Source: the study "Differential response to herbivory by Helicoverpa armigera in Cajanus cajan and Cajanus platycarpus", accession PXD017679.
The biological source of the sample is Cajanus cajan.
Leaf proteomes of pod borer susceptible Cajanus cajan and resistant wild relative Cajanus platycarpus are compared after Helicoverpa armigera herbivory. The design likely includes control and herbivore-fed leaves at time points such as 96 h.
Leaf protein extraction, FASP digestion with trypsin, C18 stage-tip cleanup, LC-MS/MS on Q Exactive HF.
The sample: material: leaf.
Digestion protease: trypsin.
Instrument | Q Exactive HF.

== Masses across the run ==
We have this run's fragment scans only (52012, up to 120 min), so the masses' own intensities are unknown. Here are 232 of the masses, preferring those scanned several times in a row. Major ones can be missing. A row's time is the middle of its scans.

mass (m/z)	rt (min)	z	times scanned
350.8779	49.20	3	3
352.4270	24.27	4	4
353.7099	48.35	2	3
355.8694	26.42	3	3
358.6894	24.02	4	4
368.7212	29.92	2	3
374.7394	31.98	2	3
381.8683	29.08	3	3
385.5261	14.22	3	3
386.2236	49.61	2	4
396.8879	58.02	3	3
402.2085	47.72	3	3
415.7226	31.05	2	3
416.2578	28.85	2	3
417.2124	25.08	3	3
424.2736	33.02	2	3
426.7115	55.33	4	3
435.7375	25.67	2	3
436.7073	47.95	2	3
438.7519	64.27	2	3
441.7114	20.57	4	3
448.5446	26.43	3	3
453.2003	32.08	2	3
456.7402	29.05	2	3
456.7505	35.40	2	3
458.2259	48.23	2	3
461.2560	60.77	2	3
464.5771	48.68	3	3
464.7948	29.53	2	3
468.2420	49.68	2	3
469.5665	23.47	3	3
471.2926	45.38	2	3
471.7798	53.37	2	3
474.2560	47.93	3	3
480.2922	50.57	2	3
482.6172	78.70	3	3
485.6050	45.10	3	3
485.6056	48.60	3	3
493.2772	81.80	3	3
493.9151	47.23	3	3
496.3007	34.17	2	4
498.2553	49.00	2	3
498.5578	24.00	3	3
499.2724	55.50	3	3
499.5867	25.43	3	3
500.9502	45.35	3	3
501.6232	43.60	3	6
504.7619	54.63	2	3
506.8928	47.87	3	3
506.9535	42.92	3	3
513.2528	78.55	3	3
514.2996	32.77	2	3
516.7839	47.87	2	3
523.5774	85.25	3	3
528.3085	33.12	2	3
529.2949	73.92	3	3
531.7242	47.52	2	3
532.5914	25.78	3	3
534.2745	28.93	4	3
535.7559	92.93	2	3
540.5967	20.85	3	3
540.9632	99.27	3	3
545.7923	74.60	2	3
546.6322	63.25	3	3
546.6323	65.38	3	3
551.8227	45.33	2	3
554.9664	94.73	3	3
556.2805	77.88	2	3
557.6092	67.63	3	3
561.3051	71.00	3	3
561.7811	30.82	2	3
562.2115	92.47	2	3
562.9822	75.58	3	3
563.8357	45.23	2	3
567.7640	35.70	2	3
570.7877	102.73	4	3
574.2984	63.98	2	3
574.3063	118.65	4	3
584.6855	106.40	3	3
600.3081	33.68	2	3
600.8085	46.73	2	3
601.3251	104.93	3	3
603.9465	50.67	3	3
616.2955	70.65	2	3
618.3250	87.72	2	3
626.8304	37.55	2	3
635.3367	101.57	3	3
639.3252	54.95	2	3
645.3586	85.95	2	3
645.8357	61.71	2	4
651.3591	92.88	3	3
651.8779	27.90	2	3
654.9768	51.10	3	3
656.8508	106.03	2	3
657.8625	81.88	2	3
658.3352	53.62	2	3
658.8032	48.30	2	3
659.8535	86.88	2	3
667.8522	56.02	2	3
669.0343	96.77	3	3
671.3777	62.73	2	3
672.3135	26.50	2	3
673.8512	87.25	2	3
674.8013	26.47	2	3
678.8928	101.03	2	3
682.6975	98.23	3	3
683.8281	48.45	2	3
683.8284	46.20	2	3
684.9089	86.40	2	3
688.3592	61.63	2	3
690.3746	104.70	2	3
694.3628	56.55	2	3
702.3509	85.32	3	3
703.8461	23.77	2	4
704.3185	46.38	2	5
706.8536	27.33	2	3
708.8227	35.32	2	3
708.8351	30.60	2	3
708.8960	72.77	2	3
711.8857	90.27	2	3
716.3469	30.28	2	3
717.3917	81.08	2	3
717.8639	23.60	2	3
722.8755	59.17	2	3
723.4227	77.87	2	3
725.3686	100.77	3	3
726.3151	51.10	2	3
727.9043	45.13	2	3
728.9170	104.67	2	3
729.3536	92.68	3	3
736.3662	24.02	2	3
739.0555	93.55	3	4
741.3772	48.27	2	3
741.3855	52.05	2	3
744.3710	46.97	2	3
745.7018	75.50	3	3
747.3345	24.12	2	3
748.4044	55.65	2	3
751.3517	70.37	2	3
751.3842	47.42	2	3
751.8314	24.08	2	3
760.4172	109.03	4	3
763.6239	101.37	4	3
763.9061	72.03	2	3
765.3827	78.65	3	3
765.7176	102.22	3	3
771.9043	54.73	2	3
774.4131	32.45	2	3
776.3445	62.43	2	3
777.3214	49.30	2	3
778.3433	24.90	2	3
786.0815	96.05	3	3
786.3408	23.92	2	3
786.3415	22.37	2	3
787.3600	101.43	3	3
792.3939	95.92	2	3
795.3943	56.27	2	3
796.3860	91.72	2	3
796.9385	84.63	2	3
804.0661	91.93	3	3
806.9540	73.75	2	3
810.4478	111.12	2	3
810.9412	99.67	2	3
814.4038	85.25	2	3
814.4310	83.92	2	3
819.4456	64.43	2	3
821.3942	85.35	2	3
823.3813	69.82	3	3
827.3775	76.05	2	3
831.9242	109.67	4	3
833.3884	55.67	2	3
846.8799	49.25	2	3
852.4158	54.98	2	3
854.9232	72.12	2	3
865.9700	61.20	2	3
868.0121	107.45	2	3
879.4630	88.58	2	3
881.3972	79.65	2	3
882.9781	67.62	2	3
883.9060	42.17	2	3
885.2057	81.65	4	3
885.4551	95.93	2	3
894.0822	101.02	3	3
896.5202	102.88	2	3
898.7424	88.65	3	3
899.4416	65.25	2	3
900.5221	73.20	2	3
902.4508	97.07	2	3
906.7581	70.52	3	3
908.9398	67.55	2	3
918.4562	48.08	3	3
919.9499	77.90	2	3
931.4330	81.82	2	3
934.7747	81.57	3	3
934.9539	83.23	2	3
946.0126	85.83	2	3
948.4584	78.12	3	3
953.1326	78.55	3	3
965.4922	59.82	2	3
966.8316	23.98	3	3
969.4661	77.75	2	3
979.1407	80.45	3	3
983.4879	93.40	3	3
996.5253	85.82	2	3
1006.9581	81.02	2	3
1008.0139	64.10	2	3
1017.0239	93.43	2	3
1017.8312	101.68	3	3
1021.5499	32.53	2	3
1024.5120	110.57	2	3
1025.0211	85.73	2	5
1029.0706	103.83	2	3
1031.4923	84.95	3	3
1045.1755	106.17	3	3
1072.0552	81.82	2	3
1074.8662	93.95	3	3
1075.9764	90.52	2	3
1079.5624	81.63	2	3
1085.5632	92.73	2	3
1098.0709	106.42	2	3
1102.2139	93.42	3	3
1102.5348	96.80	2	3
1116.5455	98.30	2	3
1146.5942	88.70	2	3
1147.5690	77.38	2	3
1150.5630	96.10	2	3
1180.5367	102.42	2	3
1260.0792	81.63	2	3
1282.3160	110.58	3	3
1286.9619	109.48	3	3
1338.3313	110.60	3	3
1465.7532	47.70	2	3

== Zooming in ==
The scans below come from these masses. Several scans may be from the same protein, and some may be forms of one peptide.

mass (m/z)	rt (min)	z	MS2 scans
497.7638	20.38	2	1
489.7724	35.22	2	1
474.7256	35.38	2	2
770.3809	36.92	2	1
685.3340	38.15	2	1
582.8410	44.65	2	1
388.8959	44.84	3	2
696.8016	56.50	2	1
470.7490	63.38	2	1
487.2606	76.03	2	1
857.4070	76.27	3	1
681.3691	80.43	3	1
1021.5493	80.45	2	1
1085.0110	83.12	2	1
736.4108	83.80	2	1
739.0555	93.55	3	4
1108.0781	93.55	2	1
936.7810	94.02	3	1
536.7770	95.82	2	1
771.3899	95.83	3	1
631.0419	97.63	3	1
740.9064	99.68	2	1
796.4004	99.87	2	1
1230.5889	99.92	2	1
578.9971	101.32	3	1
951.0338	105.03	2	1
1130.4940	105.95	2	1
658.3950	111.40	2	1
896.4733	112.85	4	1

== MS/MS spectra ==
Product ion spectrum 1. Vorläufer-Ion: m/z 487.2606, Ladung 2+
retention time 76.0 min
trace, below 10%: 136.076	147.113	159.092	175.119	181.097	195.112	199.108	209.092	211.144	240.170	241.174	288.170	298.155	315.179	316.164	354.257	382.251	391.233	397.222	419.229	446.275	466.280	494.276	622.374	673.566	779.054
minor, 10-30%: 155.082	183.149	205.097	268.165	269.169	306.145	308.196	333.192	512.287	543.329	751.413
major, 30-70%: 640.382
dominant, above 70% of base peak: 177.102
Proposed sequence: GFEPPLWK
Confidence in the match: very high, 99%
Also possible: -
Source protein: Protein phosphatase (KK1_020428, A0A151UAD5)
Fragment ions: y1 147.113, immonium W 159.092, a2 177.102, int. PL-28 183.149, int. PP 195.112, b2 205.097, int. PL 211.144, a3 306.145, int. PPL 308.196, y2-18 315.179, y2-17 316.164, y2 333.192, int. PLW 397.222, y3 446.275, int. PPLW 494.276, y4 543.329, y5 640.382, y6-18 751.413

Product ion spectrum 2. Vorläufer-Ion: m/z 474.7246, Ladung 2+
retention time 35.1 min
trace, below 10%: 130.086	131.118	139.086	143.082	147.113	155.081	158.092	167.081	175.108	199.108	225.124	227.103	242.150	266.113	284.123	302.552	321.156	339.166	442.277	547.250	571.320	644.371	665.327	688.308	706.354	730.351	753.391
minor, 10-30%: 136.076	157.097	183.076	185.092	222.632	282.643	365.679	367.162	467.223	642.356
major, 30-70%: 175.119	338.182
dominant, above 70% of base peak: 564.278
Proposed sequence: (pyro)-QATTPEYR
Confidence in the match: very high, 99%
Also possible: -
Source protein: Serine hydroxymethyltransferase (KK1_036495, A0A151RHY4)
Fragment ions: immonium Y 136.076, a2 155.081, y1-17 158.092, y1 175.119, b2 183.076, int. TP 199.108, int. PE 227.103, b3-18 266.113, y4^2 282.643, b3 284.123, y2-17 321.156, y2 338.182, b4-18 367.162, y3 467.223, y4-17 547.250, y4 564.278, y5 665.327

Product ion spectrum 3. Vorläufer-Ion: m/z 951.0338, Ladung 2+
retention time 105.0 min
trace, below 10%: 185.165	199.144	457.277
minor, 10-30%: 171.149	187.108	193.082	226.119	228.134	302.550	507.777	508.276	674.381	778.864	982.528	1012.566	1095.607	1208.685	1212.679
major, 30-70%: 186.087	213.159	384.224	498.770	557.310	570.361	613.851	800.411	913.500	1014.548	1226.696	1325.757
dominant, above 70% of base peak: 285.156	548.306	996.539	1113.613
Proposed sequence: LTGGKLDDITVLVGQVVSS
Confidence in the match: very high, 99%
Also possible: -
Source protein: Protein phosphatase (KK1_020428, A0A151UAD5)
Fragment ions: int. VV-28 171.149, int. VL-28 185.165, int. GQ 186.087, int. VS 187.108, y2 193.082, int. VV 199.144, int. VL 213.159, int. QV 228.134, int. VGQ 285.156, int. VGQV 384.224, b5 457.277, b10-18^2 498.770, b10^2 507.777, b10^2 M+1 508.276, b11-18^2 548.306, b11^2 557.310, b6 570.361, b12^2 613.851, b8 800.411, b9 913.500, b10-18 996.539, b10 1014.548, b11-18 1095.607, b11 1113.613, b12-18 1208.685, b12 1226.696, b13 1325.757

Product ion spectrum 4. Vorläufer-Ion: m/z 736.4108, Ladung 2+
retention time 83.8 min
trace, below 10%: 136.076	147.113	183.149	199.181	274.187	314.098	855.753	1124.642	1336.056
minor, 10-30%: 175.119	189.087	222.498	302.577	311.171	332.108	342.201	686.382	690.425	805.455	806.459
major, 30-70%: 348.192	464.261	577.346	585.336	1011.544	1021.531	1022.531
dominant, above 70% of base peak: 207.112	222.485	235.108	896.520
Proposed sequence: SFLIDPITPNVQK
Confidence in the match: very high, 99%
Also possible: -
Source protein: Monoacylglycerol lipase ABHD6 (KK1_029006, A0A151S3C5)
Fragment ions: y1 147.113, a2 207.112, b2 235.108, int. PNV 311.171, int. LID 342.201, b3 348.192, y5 585.336, y6 686.382, y8 896.520, y9 1011.544

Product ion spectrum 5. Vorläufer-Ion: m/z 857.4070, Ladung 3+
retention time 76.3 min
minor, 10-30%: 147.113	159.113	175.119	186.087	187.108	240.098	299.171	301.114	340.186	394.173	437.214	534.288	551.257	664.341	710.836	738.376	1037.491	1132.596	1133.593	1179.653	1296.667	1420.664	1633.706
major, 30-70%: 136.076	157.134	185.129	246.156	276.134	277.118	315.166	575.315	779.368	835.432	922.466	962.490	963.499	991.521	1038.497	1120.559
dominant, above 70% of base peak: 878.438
Proposed sequence: ALANLASSHAMDSNFDSPYSLEAR picked at isotope +3
Confidence in the match: high, 85%
Also possible: -
Source protein: Protein phosphatase (KK1_020428, A0A151UAD5)
Fragment ions: immonium Y 136.076, a2 157.134, y1 175.119, b2 185.129, y2 246.156, int. LAN 299.171, y5 575.315, y6 738.376, y7 835.432, y8 922.466, y9 1037.491, y9 M+1 1038.497

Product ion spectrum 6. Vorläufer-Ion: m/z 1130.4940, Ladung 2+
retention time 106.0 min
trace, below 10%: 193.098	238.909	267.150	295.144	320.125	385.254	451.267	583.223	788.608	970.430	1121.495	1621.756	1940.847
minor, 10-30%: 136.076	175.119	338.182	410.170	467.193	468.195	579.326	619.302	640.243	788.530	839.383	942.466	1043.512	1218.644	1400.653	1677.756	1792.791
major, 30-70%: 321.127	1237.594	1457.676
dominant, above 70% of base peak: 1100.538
Proposed sequence: (ac)-MFFDGYGYHGTSFEQIYR
Confidence in the match: very high, 99%
Also possible: -
Source protein: Ubiquitin fusion degradation protein 1 isogeny (KK1_016021, A0A151T3C2)
Fragment ions: immonium Y 136.076, y1 175.119, int. FF-28 267.150, int. FF 295.144, int. FDG 320.125, b2 321.127, y2 338.182, int. FFD 410.170, y3 451.267, int. FFDG 467.193, b3 468.195, y4 579.326, b4 583.223, y10^2 619.302, b5 640.243, y14^2 839.383, y7 942.466, y16^2 970.430, y8 1043.512, y9 1100.538, precursor-18^2 1121.495, y10 1237.594, y11 1400.653, y12 1457.676, y14 1677.756, y15 1792.791

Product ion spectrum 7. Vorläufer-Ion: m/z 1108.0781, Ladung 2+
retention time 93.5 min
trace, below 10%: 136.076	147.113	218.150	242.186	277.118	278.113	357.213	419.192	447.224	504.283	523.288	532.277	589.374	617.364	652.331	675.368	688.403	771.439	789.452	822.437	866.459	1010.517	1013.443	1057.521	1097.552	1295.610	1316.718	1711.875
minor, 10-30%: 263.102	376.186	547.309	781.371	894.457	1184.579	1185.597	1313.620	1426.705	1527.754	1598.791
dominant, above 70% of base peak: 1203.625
Proposed sequence: LKDFLATIESSSTFQSEIAK
Confidence in the match: very high, 99%
Also possible: -
Source protein: Serine hydroxymethyltransferase (KK1_036495, A0A151RHY4)
Fragment ions: y1 147.113, y2 218.150, b2 242.186, int. DF 263.102, b3 357.213, int. DFL 376.186, int. DFLA 447.224, b4 504.283, y5 547.309, a5 589.374, b5 617.364, y6 675.368, b6 688.403, b7-18 771.439, b7 789.452, y7 822.437, y9 1010.517, y10 1097.552, y11 1184.579, y12-18 1295.610, y12 1313.620, y13 1426.705, y14 1527.754, y15 1598.791, y16 1711.875
Looks chimeric with: GGYFEMTNIPPQTVEEIYK/2 at m/z 1108.53, with b3 278.113, b9 1013.443, y10 1203.625, y11 1316.718

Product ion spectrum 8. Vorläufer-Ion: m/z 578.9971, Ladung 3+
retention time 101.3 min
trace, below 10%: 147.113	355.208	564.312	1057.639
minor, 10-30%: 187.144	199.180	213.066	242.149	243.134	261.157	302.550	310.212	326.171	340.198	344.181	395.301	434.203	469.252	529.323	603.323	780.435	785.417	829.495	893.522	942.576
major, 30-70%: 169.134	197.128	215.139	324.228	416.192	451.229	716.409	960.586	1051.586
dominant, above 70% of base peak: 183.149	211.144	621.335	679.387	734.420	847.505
Proposed sequence: GALETLVSALTPINHAK
Confidence in the match: very high, 99%
Also possible: -
Source protein: Golgin candidate 6 (KK1_034529, A0A151RN78)
Fragment ions: y1 147.113, b3 242.149, y6^2 340.198, y3 355.208, y4 469.252, y6 679.387, y7 780.435, y8 893.522, y10 1051.586

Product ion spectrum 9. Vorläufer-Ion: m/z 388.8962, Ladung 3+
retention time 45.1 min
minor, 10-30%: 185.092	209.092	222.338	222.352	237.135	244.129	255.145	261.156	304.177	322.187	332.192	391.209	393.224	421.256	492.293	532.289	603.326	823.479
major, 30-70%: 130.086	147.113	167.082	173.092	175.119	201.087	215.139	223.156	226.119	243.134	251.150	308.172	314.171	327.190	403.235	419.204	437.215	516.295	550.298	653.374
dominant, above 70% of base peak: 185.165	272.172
Proposed sequence: VLEAVHIAANK
Confidence in the match: very high, 99%
Also possible: -
Source protein: Serine hydroxymethyltransferase (KK1_036495, A0A151RHY4)
Fragment ions: y1-17 130.086, y1 147.113, a2 185.165, y2-17 244.129, y2 261.156, int. AVH 308.172, int. LEA 314.171, int. HIA 322.187, y6^2 327.190, y3 332.192, int. HIAA 393.224, y4 403.235, int. AVHI 421.256, int. EAVH 437.215, y6 653.374, y8 823.479

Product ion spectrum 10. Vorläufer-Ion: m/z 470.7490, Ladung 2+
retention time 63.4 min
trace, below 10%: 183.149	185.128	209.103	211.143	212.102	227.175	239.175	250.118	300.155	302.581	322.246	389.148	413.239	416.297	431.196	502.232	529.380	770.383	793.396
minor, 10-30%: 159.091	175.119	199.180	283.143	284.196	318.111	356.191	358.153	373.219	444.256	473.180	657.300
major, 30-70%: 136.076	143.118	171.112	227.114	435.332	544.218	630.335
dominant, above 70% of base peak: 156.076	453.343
Proposed sequence: AVLLADMAH
Confidence in the match: very high, 99%
Also possible: -
Source protein: Serine hydroxymethyltransferase (KK1_036495, A0A151RHY4)
Fragment ions: a2 143.118, y1 156.076, b2 171.112, int. LA 185.128, int. LL-28 199.180, y2-18 209.103, y2 227.114, int. LL 227.175, b3 284.196, int. LAD 300.155, int. ADM 318.111, y3 358.153, int. ADMA 389.148, int. LLAD 413.239, int. LADM 431.196, y4 473.180, y5 544.218, y6 657.300, y7 770.383

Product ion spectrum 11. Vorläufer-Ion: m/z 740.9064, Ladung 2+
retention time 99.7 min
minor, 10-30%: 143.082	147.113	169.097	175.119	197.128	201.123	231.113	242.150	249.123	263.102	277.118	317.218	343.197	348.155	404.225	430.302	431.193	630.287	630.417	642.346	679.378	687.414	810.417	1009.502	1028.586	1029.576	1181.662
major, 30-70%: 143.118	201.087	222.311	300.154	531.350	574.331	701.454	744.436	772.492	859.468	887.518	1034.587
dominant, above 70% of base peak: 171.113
Proposed sequence: VAEFFDAAVTLAVK
Confidence in the match: very high, 99%
Also possible: -
Source protein: Serine hydroxymethyltransferase (KK1_036495, A0A151RHY4)
Fragment ions: int. AA 143.082, a2 143.118, y1 147.113, b2 171.113, int. AE 201.087, int. VT 201.123, int. AAV 242.150, int. EF-28 249.123, int. FD 263.102, int. EF 277.118, b3 300.154, y3 317.218, int. AAVT 343.197, int. AEF 348.155, y4 430.302, y5 531.350, y6 630.417, y7 701.454, y8 772.492, y9 887.518, y10 1034.587, y11 1181.662

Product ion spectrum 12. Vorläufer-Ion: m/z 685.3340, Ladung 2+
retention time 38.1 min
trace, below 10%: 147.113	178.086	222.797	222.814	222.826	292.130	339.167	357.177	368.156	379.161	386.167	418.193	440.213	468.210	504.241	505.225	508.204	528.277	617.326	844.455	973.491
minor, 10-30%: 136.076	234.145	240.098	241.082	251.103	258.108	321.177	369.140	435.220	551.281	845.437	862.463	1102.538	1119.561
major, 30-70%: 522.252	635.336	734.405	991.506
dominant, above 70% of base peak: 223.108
Proposed sequence: SYQEQVLSNSSK
Confidence in the match: very high, 99%
Also possible: -
Source protein: Serine hydroxymethyltransferase (KK1_036495, A0A151RHY4)
Fragment ions: immonium Y 136.076, y1 147.113, a2 223.108, y2 234.145, int. QE-18 240.098, b2 251.103, int. QE 258.108, int. YQ 292.130, y3 321.177, int. EQV-18 339.167, int. EQV 357.177, int. QEQ-18 368.156, b3 379.161, int. QEQ 386.167, y4-17 418.193, y4 435.220, y5-18 504.241, y5-17 505.225, b4 508.204, y5 522.252, y10-18^2 551.281, y6-18 617.326, y6 635.336, y7 734.405, y8-18 844.455, y8-17 845.437, y8 862.463, y9-18 973.491, y9 991.506, y10-17 1102.538, y10 1119.561

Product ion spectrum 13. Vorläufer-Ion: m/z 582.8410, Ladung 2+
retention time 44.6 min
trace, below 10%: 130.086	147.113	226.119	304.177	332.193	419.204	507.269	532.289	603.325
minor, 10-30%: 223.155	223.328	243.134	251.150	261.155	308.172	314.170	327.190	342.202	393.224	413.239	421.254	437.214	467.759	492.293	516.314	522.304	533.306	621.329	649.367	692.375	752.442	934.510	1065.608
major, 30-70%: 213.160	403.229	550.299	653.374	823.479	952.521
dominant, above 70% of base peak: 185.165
Same neutral mass as scan 9, in a different charge state and at about the same time. Recurring here: scan 9's y1, y2, y3, y4, y6, y6^2 and y8.
Proposed sequence: VLEAVHIAANK
Confidence in the match: very high, 99%
Also possible: -
Source protein: Serine hydroxymethyltransferase (KK1_036495, A0A151RHY4)
Fragment ions: y1-17 130.086, y1 147.113, a2 185.165, b2 213.160, int. HI-28 223.155, int. LE 243.134, int. HI 251.150, y2 261.155, int. AVH 308.172, int. LEA 314.170, y6^2 327.190, y3 332.193, b3 342.202, int. HIAA 393.224, y4 403.229, b4 413.239, int. AVHI 421.254, int. EAVH 437.214, y9-18^2 467.759, y5 516.314, y10^2 533.306, b6 649.367, y6 653.374, y7 752.442, y8 823.479, y9-18 934.510, y9 952.521, y10 1065.608

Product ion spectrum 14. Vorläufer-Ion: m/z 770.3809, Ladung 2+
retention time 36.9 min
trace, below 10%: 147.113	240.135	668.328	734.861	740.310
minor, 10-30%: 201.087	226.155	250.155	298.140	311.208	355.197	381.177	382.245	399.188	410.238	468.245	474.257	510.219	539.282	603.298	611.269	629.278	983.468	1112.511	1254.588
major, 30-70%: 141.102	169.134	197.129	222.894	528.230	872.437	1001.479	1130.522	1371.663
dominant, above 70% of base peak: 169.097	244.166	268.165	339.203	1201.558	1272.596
Proposed sequence: APVAAEETPAETEPK
Confidence in the match: very high, 99%
Also possible: -
Source protein: Ubiquitin fusion degradation protein 1 isogeny (KK1_016021, A0A151T3C2)
Fragment ions: a2 141.102, y1 147.113, b2 169.097, int. PV-28 169.134, int. PV 197.129, int. AE 201.087, y2-18 226.155, y2 244.166, b3-18 250.155, b3 268.165, int. PAE 298.140, a4 311.208, b4 339.203, y3-18 355.197, a5 382.245, int. ETPA 399.188, b5 410.238, int. PVAAE 468.245, y4 474.257, int. PAETE 528.230, b6 539.282, y5 603.298, b7 668.328, y14^2 734.861, y8 872.437, y9-18 983.468, y9 1001.479, y10-18 1112.511, y10 1130.522, y11 1201.558, y12-18 1254.588, y12 1272.596, y13 1371.663

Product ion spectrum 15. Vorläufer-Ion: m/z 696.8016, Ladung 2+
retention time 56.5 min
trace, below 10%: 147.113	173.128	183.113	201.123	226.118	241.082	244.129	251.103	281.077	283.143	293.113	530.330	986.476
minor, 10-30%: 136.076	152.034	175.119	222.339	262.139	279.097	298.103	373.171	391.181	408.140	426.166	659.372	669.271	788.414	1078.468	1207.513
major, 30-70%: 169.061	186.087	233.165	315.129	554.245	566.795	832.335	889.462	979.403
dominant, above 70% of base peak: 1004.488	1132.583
Proposed sequence: GQEVFYDYEDK
Confidence in the match: very high, 99%
Also possible: -
Source protein: Serine hydroxymethyltransferase (KK1_036495, A0A151RHY4)
Fragment ions: immonium Y 136.076, y1 147.113, b2-17 169.061, b2 186.087, y2-18 244.129, int. YD-28 251.103, y2 262.139, int. YD 279.097, int. YE 293.113, b3-17 298.103, b3 315.129, y3-18 373.171, y3 391.181, int. DYE 408.140, int. FYD 426.166, y4 554.245, y5 669.271, y6 832.335, y7 979.403, y8 1078.468, y9 1207.513

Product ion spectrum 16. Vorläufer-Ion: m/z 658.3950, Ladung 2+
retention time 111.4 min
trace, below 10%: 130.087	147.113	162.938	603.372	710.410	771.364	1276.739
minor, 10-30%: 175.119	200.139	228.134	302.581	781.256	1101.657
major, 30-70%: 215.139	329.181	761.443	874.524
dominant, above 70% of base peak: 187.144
Proposed sequence: TINLLSALETIK
Confidence in the match: very high, 99%
Also possible: -
Source protein: Golgin candidate 6 (KK1_034529, A0A151RN78)
Fragment ions: y1-17 130.087, y1 147.113, a2 187.144, int. IN-28 200.139, b2 215.139, int. IN 228.134, b3 329.181, y5 603.372, y7 761.443, y8 874.524, y10 1101.657

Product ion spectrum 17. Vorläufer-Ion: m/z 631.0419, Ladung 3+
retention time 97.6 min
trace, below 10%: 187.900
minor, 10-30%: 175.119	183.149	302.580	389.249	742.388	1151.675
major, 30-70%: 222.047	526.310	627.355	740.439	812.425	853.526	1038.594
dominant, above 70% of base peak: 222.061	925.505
Proposed sequence: EVIRNEALLLLTHLTR
Confidence in the match: very high, 99%
Also possible: -
Source protein: Golgin candidate 6 (KK1_034529, A0A151RN78)
Fragment ions: y1 175.119, y3 389.249, y4 526.310, y5 627.355, y6 740.439, b7 812.425, y7 853.526, b8 925.505, b9 1038.594, b10 1151.675

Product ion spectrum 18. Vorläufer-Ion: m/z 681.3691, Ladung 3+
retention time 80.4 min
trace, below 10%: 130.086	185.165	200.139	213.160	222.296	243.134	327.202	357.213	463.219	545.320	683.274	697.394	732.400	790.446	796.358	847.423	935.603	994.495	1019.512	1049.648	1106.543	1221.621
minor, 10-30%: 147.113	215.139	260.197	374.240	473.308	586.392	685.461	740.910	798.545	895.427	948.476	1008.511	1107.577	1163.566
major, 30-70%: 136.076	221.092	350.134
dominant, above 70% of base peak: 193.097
Proposed sequence: GYELVSGGTENHLVLVNLK
Confidence in the match: very high, 99%
Also possible: -
Source protein: Serine hydroxymethyltransferase (KK1_036495, A0A151RHY4)
Fragment ions: y1-17 130.086, immonium Y 136.076, y1 147.113, int. LV-28 185.165, a2 193.097, int. LV 213.160, int. EL-28 215.139, b2 221.092, int. EL 243.134, y2 260.197, int. LVN 327.202, b3 350.134, y3-17 357.213, y3 374.240, b4 463.219, y4 473.308, y5 586.392, y6 685.461, y13^2 697.394, y14-17^2 732.400, y14^2 740.910, y15^2 790.446, y7 798.545, y8 935.603, y9 1049.648

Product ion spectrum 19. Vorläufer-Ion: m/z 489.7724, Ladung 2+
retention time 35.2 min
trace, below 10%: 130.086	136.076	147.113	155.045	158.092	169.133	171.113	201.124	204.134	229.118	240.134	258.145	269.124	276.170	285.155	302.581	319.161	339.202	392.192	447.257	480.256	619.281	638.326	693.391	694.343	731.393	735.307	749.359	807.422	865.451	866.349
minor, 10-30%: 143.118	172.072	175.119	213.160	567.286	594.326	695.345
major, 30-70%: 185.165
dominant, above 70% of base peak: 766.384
Proposed sequence: IVAGASAYAR
Confidence in the match: very high, 99%
Also possible: -
Source protein: Serine hydroxymethyltransferase (KK1_036495, A0A151RHY4)
Fragment ions: immonium Y 136.076, int. VA-28 143.118, y1-17 158.092, int. VA 171.113, y1 175.119, a2 185.165, b2 213.160, y3-17 392.192, y4 480.256, y5 567.286, y6 638.326, y7 695.345, y8-17 749.359, y8 766.384, y9 865.451

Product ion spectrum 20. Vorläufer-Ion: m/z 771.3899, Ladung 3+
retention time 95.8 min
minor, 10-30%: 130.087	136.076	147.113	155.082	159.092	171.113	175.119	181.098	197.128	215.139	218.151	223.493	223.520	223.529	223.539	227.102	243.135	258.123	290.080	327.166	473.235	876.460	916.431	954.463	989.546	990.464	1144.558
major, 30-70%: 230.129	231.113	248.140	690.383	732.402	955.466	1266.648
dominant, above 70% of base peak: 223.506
Proposed sequence: unknown

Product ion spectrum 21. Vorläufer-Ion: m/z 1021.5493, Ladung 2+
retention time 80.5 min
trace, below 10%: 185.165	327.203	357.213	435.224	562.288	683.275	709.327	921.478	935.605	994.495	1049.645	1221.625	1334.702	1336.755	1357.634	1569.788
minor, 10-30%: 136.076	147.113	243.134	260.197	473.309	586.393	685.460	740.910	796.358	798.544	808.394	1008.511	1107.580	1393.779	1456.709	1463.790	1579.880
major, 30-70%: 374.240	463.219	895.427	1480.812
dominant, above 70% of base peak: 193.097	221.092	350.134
Same neutral mass as scan 18, in a different charge state and at about the same time. Recurring here: that scan's y3, y4, y5, y6, y7, y8, y9 and y14^2.
Proposed sequence: GYELVSGGTENHLVLVNLK
Confidence in the match: very high, 99%
Also possible: -
Source protein: Serine hydroxymethyltransferase (KK1_036495, A0A151RHY4)
Fragment ions: immonium Y 136.076, y1 147.113, a2 193.097, b2 221.092, int. EL 243.134, y2 260.197, int. LVN 327.203, b3 350.134, y3-17 357.213, y3 374.240, a4 435.224, b4 463.219, y4 473.309, b5 562.288, y5 586.393, y6 685.460, y14^2 740.910, y7 798.544, y8 935.605, y9 1049.645, y12 1336.755, b13 1357.634, y13 1393.779, b14 1456.709, y14-17 1463.790, y14 1480.812, b15 1569.788, y15 1579.880

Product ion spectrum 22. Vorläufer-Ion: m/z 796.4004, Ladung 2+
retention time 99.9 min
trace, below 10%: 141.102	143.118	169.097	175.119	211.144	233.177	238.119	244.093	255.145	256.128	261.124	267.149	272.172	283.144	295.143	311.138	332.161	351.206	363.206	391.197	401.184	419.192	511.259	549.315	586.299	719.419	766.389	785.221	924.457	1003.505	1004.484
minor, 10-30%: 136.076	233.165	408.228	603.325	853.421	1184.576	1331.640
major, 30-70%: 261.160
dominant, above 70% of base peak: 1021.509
Proposed sequence: LFFYPASYPSFPR
Confidence in the match: very high, 99%
Also possible: -
Source protein: Receptor-like protein kinase FERONIA (KK1_031737, A0A151RVS3)
Fragment ions: immonium Y 136.076, int. PA-28 141.102, int. PA 169.097, y1 175.119, a2 233.165, int. PAS-18 238.119, y2-17 255.145, int. PAS 256.128, int. YP 261.124, b2 261.160, int. FF-28 267.149, y2 272.172, int. FY-28 283.144, int. FF 295.143, int. FY 311.138, int. YPA 332.161, b3 408.228, int. YPAS 419.192, y9^2 511.259, y5-17 586.299, y5 603.325, y6 766.389, y7 853.421, y8 924.457, y9-18 1003.505, y9-17 1004.484, y9 1021.509, y10 1184.576, y11 1331.640

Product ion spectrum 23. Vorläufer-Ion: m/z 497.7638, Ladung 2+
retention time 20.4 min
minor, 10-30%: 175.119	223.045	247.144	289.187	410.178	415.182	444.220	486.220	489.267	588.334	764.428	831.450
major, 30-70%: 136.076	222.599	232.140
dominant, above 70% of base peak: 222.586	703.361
Proposed sequence: YKDVAEAAK
Confidence in the match: high, 95%
Also possible: -
Source protein: Protein phosphatase (KK1_020428, A0A151UAD5)
Fragment ions: immonium Y 136.076, y3 289.187, int. DVAE 415.182, y5 489.267, y6 588.334, y7 703.361, y8 831.450

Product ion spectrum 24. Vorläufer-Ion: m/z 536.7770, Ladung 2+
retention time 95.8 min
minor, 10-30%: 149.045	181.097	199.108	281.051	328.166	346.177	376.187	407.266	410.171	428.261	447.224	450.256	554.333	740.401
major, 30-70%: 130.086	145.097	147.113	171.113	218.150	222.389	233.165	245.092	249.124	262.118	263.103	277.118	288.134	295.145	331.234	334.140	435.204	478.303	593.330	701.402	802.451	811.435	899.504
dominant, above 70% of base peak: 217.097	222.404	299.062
Proposed sequence: FNAFDFLAK
Confidence in the match: very high, 99%
Also possible: -
Source protein: Uncharacterized protein (KK1_024677, A0A151SEP4)
Fragment ions: y1-17 130.086, y1 147.113, y2 218.150, b2-17 245.092, b2 262.118, y3 331.234, int. AFD 334.140, int. DFL 376.187, int. FDF 410.171, int. DFLA 447.224, y4 478.303, y5 593.330, y6 740.401, y7 811.435

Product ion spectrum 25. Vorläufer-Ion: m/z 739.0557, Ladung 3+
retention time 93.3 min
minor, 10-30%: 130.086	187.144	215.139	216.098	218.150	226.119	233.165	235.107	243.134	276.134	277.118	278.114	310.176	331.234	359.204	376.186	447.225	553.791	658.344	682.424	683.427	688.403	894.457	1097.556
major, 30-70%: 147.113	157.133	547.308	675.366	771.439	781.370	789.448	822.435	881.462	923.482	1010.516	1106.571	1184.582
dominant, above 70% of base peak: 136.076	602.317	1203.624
Same neutral mass as scan 7, in a different charge state and at about the same time. The peaks in common include that scan's y1, y2, y5, y6, y7, y9, y10 and y11.
Proposed sequence: LKDFLATIESSSTFQSEIAK
Confidence in the match: very high, 99%
Also possible: -
Source protein: Serine hydroxymethyltransferase (KK1_036495, A0A151RHY4)
Fragment ions: y1-17 130.086, y1 147.113, y2 218.150, y3 331.234, int. DFL 376.186, int. DFLA 447.225, y5 547.308, y6-17 658.344, y6 675.366, b6 688.403, b7-18 771.439, b7 789.448, y7 822.435, y8 923.482, y9 1010.516, y10 1097.556, y11 1184.582
Looks chimeric with: GGYFEMTNIPPQTVEEIYK/3 at m/z 739.36, with b3 278.114, y2 310.176, y7 881.462, y9 1106.571, y10 1203.624

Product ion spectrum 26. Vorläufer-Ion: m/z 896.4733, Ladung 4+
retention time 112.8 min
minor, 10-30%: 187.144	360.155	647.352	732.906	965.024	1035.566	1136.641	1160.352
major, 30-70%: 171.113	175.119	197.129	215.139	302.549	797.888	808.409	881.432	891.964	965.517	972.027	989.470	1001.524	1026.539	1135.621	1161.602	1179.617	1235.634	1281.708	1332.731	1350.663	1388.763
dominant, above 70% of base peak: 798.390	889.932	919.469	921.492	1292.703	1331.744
Proposed sequence: AVLLADMAHISGLVAAGVIPSPFDYADVVTTTTHK picked at isotope +2
Confidence in the match: high, 90%
Also possible: -
Source protein: Serine hydroxymethyltransferase (KK1_036495, A0A151RHY4)
Fragment ions: b2 171.113, int. PFD 360.155, y14^2 797.888, y14^2 M+1 798.390, y16^2 889.932, y9 1001.524, b10 1035.566, b12-18 1161.602, b12 1179.617, y11 1235.634, b13 1292.703, y12 1350.663

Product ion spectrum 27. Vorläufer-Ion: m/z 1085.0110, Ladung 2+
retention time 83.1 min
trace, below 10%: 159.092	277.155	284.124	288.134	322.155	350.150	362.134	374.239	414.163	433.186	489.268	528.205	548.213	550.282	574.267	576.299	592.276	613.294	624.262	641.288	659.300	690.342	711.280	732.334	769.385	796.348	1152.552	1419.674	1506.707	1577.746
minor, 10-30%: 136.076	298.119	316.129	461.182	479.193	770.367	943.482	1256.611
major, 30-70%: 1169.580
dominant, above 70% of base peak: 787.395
Proposed sequence: EWYLASYSPEGVPNSDNLK
Confidence in the match: very high, 99%
Also possible: -
Source protein: NADP-dependent oxidoreductase P2 (KK1_034732, A0A151RMT3)
Fragment ions: immonium Y 136.076, immonium W 159.092, int. YL 277.155, int. PEG 284.124, a2 288.134, b2-18 298.119, b2 316.129, int. WY-28 322.155, int. WY 350.150, y3 374.239, int. PNSD 414.163, b3-18 461.182, b3 479.193, y4 489.268, int. PNSDN 528.205, b4-18 574.267, y5 576.299, b4 592.276, int. PNSDNL 641.288, y6 690.342, b6-18 732.334, y7-18 769.385, y7-17 770.367, y7 787.395, y9 943.482, y11-17 1152.552, y11 1169.580, y12 1256.611, y13 1419.674, y14 1506.707, y15 1577.746

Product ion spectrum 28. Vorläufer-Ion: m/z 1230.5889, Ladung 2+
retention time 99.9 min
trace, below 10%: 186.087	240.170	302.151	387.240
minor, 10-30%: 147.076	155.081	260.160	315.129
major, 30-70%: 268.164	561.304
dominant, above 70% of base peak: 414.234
Proposed sequence: GQEVFYDYEDKINQAVFPGLQ
Confidence in the match: high, 90%
Also possible: -
Source protein: Serine hydroxymethyltransferase (KK1_036495, A0A151RHY4)
Fragment ions: y1 147.076, int. PG 155.081, b2 186.087, y2 260.160, int. PGL 268.164, int. FPG 302.151, b3 315.129, y4 414.234, y5 561.304

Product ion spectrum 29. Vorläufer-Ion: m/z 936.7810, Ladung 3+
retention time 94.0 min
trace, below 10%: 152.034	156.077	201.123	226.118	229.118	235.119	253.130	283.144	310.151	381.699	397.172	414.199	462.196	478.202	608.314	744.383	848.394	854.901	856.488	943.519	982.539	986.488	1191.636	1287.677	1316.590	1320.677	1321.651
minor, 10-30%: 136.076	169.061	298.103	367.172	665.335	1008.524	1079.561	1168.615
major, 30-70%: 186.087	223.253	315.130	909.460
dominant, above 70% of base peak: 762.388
Against scan 28, this peptide measures about 348.16 Da heavier. Shared peaks include that scan's b2 and b3. Shifted by that mass: scan 28's y2 to 608.314 (y6 here), y4 to 762.388 (y8 here), y5 to 909.460 (y9 here).
Proposed sequence: GQEVFYDYEDKINQAVFPGLQGGPH
Confidence in the match: very high, 99%
Also possible: -
Source protein: Serine hydroxymethyltransferase (KK1_036495, A0A151RHY4)
Fragment ions: immonium Y 136.076, y1 156.077, b2-17 169.061, b2 186.087, int. EV-28 201.123, int. EV 229.118, y2-18 235.119, y2 253.130, b3-17 298.103, y3 310.151, b3 315.130, y4 367.172, y8^2 381.699, b4-17 397.172, b4 414.199, y5-17 478.202, y6 608.314, y7 665.335, y8 762.388, y9 909.460, y10 1008.524, y11 1079.561, y13 1321.651

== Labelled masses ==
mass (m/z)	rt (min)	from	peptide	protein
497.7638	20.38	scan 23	YKDVAEAAK	Protein phosphatase (A0A151UAD5)
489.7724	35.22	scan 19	IVAGASAYAR	Serine hydroxymethyltransferase (A0A151RHY4)
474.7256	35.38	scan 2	(pyro)-QATTPEYR	Serine hydroxymethyltransferase (A0A151RHY4)
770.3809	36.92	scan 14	APVAAEETPAETEPK	Ubiquitin fusion degradation protein 1 isogeny (A0A151T3C2)
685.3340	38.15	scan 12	SYQEQVLSNSSK	Serine hydroxymethyltransferase (A0A151RHY4)
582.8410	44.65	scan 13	VLEAVHIAANK	Serine hydroxymethyltransferase (A0A151RHY4)
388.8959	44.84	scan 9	VLEAVHIAANK	Serine hydroxymethyltransferase (A0A151RHY4)
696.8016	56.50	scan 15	GQEVFYDYEDK	Serine hydroxymethyltransferase (A0A151RHY4)
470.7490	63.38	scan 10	AVLLADMAH	Serine hydroxymethyltransferase (A0A151RHY4)
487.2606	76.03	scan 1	GFEPPLWK	Protein phosphatase (A0A151UAD5)
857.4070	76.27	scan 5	ALANLASSHAMDSNFDSPYSLEAR picked at isotope +3	Protein phosphatase (A0A151UAD5)
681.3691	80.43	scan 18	GYELVSGGTENHLVLVNLK	Serine hydroxymethyltransferase (A0A151RHY4)
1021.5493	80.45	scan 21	GYELVSGGTENHLVLVNLK	Serine hydroxymethyltransferase (A0A151RHY4)
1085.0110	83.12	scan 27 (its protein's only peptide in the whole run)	EWYLASYSPEGVPNSDNLK	NADP-dependent oxidoreductase P2 (A0A151RMT3) (rests on one peptide)
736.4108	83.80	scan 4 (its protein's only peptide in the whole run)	SFLIDPITPNVQK	Monoacylglycerol lipase ABHD6 (A0A151S3C5) (rests on one peptide)
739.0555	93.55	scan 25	LKDFLATIESSSTFQSEIAK	Serine hydroxymethyltransferase (A0A151RHY4)
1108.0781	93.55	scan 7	LKDFLATIESSSTFQSEIAK	Serine hydroxymethyltransferase (A0A151RHY4)
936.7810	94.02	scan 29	GQEVFYDYEDKINQAVFPGLQGGPH	Serine hydroxymethyltransferase (A0A151RHY4)
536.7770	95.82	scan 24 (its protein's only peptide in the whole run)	FNAFDFLAK	Uncharacterized protein (A0A151SEP4) (rests on one peptide)
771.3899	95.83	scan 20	unknown	-
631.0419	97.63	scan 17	EVIRNEALLLLTHLTR	Golgin candidate 6 (A0A151RN78)
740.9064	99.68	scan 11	VAEFFDAAVTLAVK	Serine hydroxymethyltransferase (A0A151RHY4)
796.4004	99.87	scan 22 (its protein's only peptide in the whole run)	LFFYPASYPSFPR	Receptor-like protein kinase FERONIA (A0A151RVS3) (rests on one peptide)
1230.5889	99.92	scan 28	GQEVFYDYEDKINQAVFPGLQ	Serine hydroxymethyltransferase (A0A151RHY4)
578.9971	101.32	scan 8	GALETLVSALTPINHAK	Golgin candidate 6 (A0A151RN78)
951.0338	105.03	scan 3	LTGGKLDDITVLVGQVVSS	Protein phosphatase (A0A151UAD5)
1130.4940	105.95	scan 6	(ac)-MFFDGYGYHGTSFEQIYR	Ubiquitin fusion degradation protein 1 isogeny (A0A151T3C2)
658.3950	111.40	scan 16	TINLLSALETIK	Golgin candidate 6 (A0A151RN78)
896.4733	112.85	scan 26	AVLLADMAHISGLVAAGVIPSPFDYADVVTTTTHK picked at isotope +2	Serine hydroxymethyltransferase (A0A151RHY4)

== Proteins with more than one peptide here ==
- Scans 1, 3, 5 and 23: 4 peptides of Protein phosphatase (KK1_020428, A0A151UAD5). These scans cover residues 239-271, 274-281 and 288-306 of its 306 residues.
- Scans 2, 7, 9, 10, 11, 12, 13, 15, 18, 19, 21, 25, 26, 28 and 29: 12 peptides of Serine hydroxymethyltransferase (KK1_036495, A0A151RHY4). These scans cover residues 228-237, 253-287, 310-334, 347-366, 375-393, 405-415, 450-463 and 473-492 of its 518 residues.
- Scans 6 and 14: 2 peptides of Ubiquitin fusion degradation protein 1 isogeny (KK1_016021, A0A151T3C2). These scans cover residues 1-18 and 211-225 of its 327 residues.
- Scans 8, 16 and 17: 3 peptides of Golgin candidate 6 (KK1_034529, A0A151RN78). These scans cover residues 90-106, 184-199 and 281-292 of its 916 residues.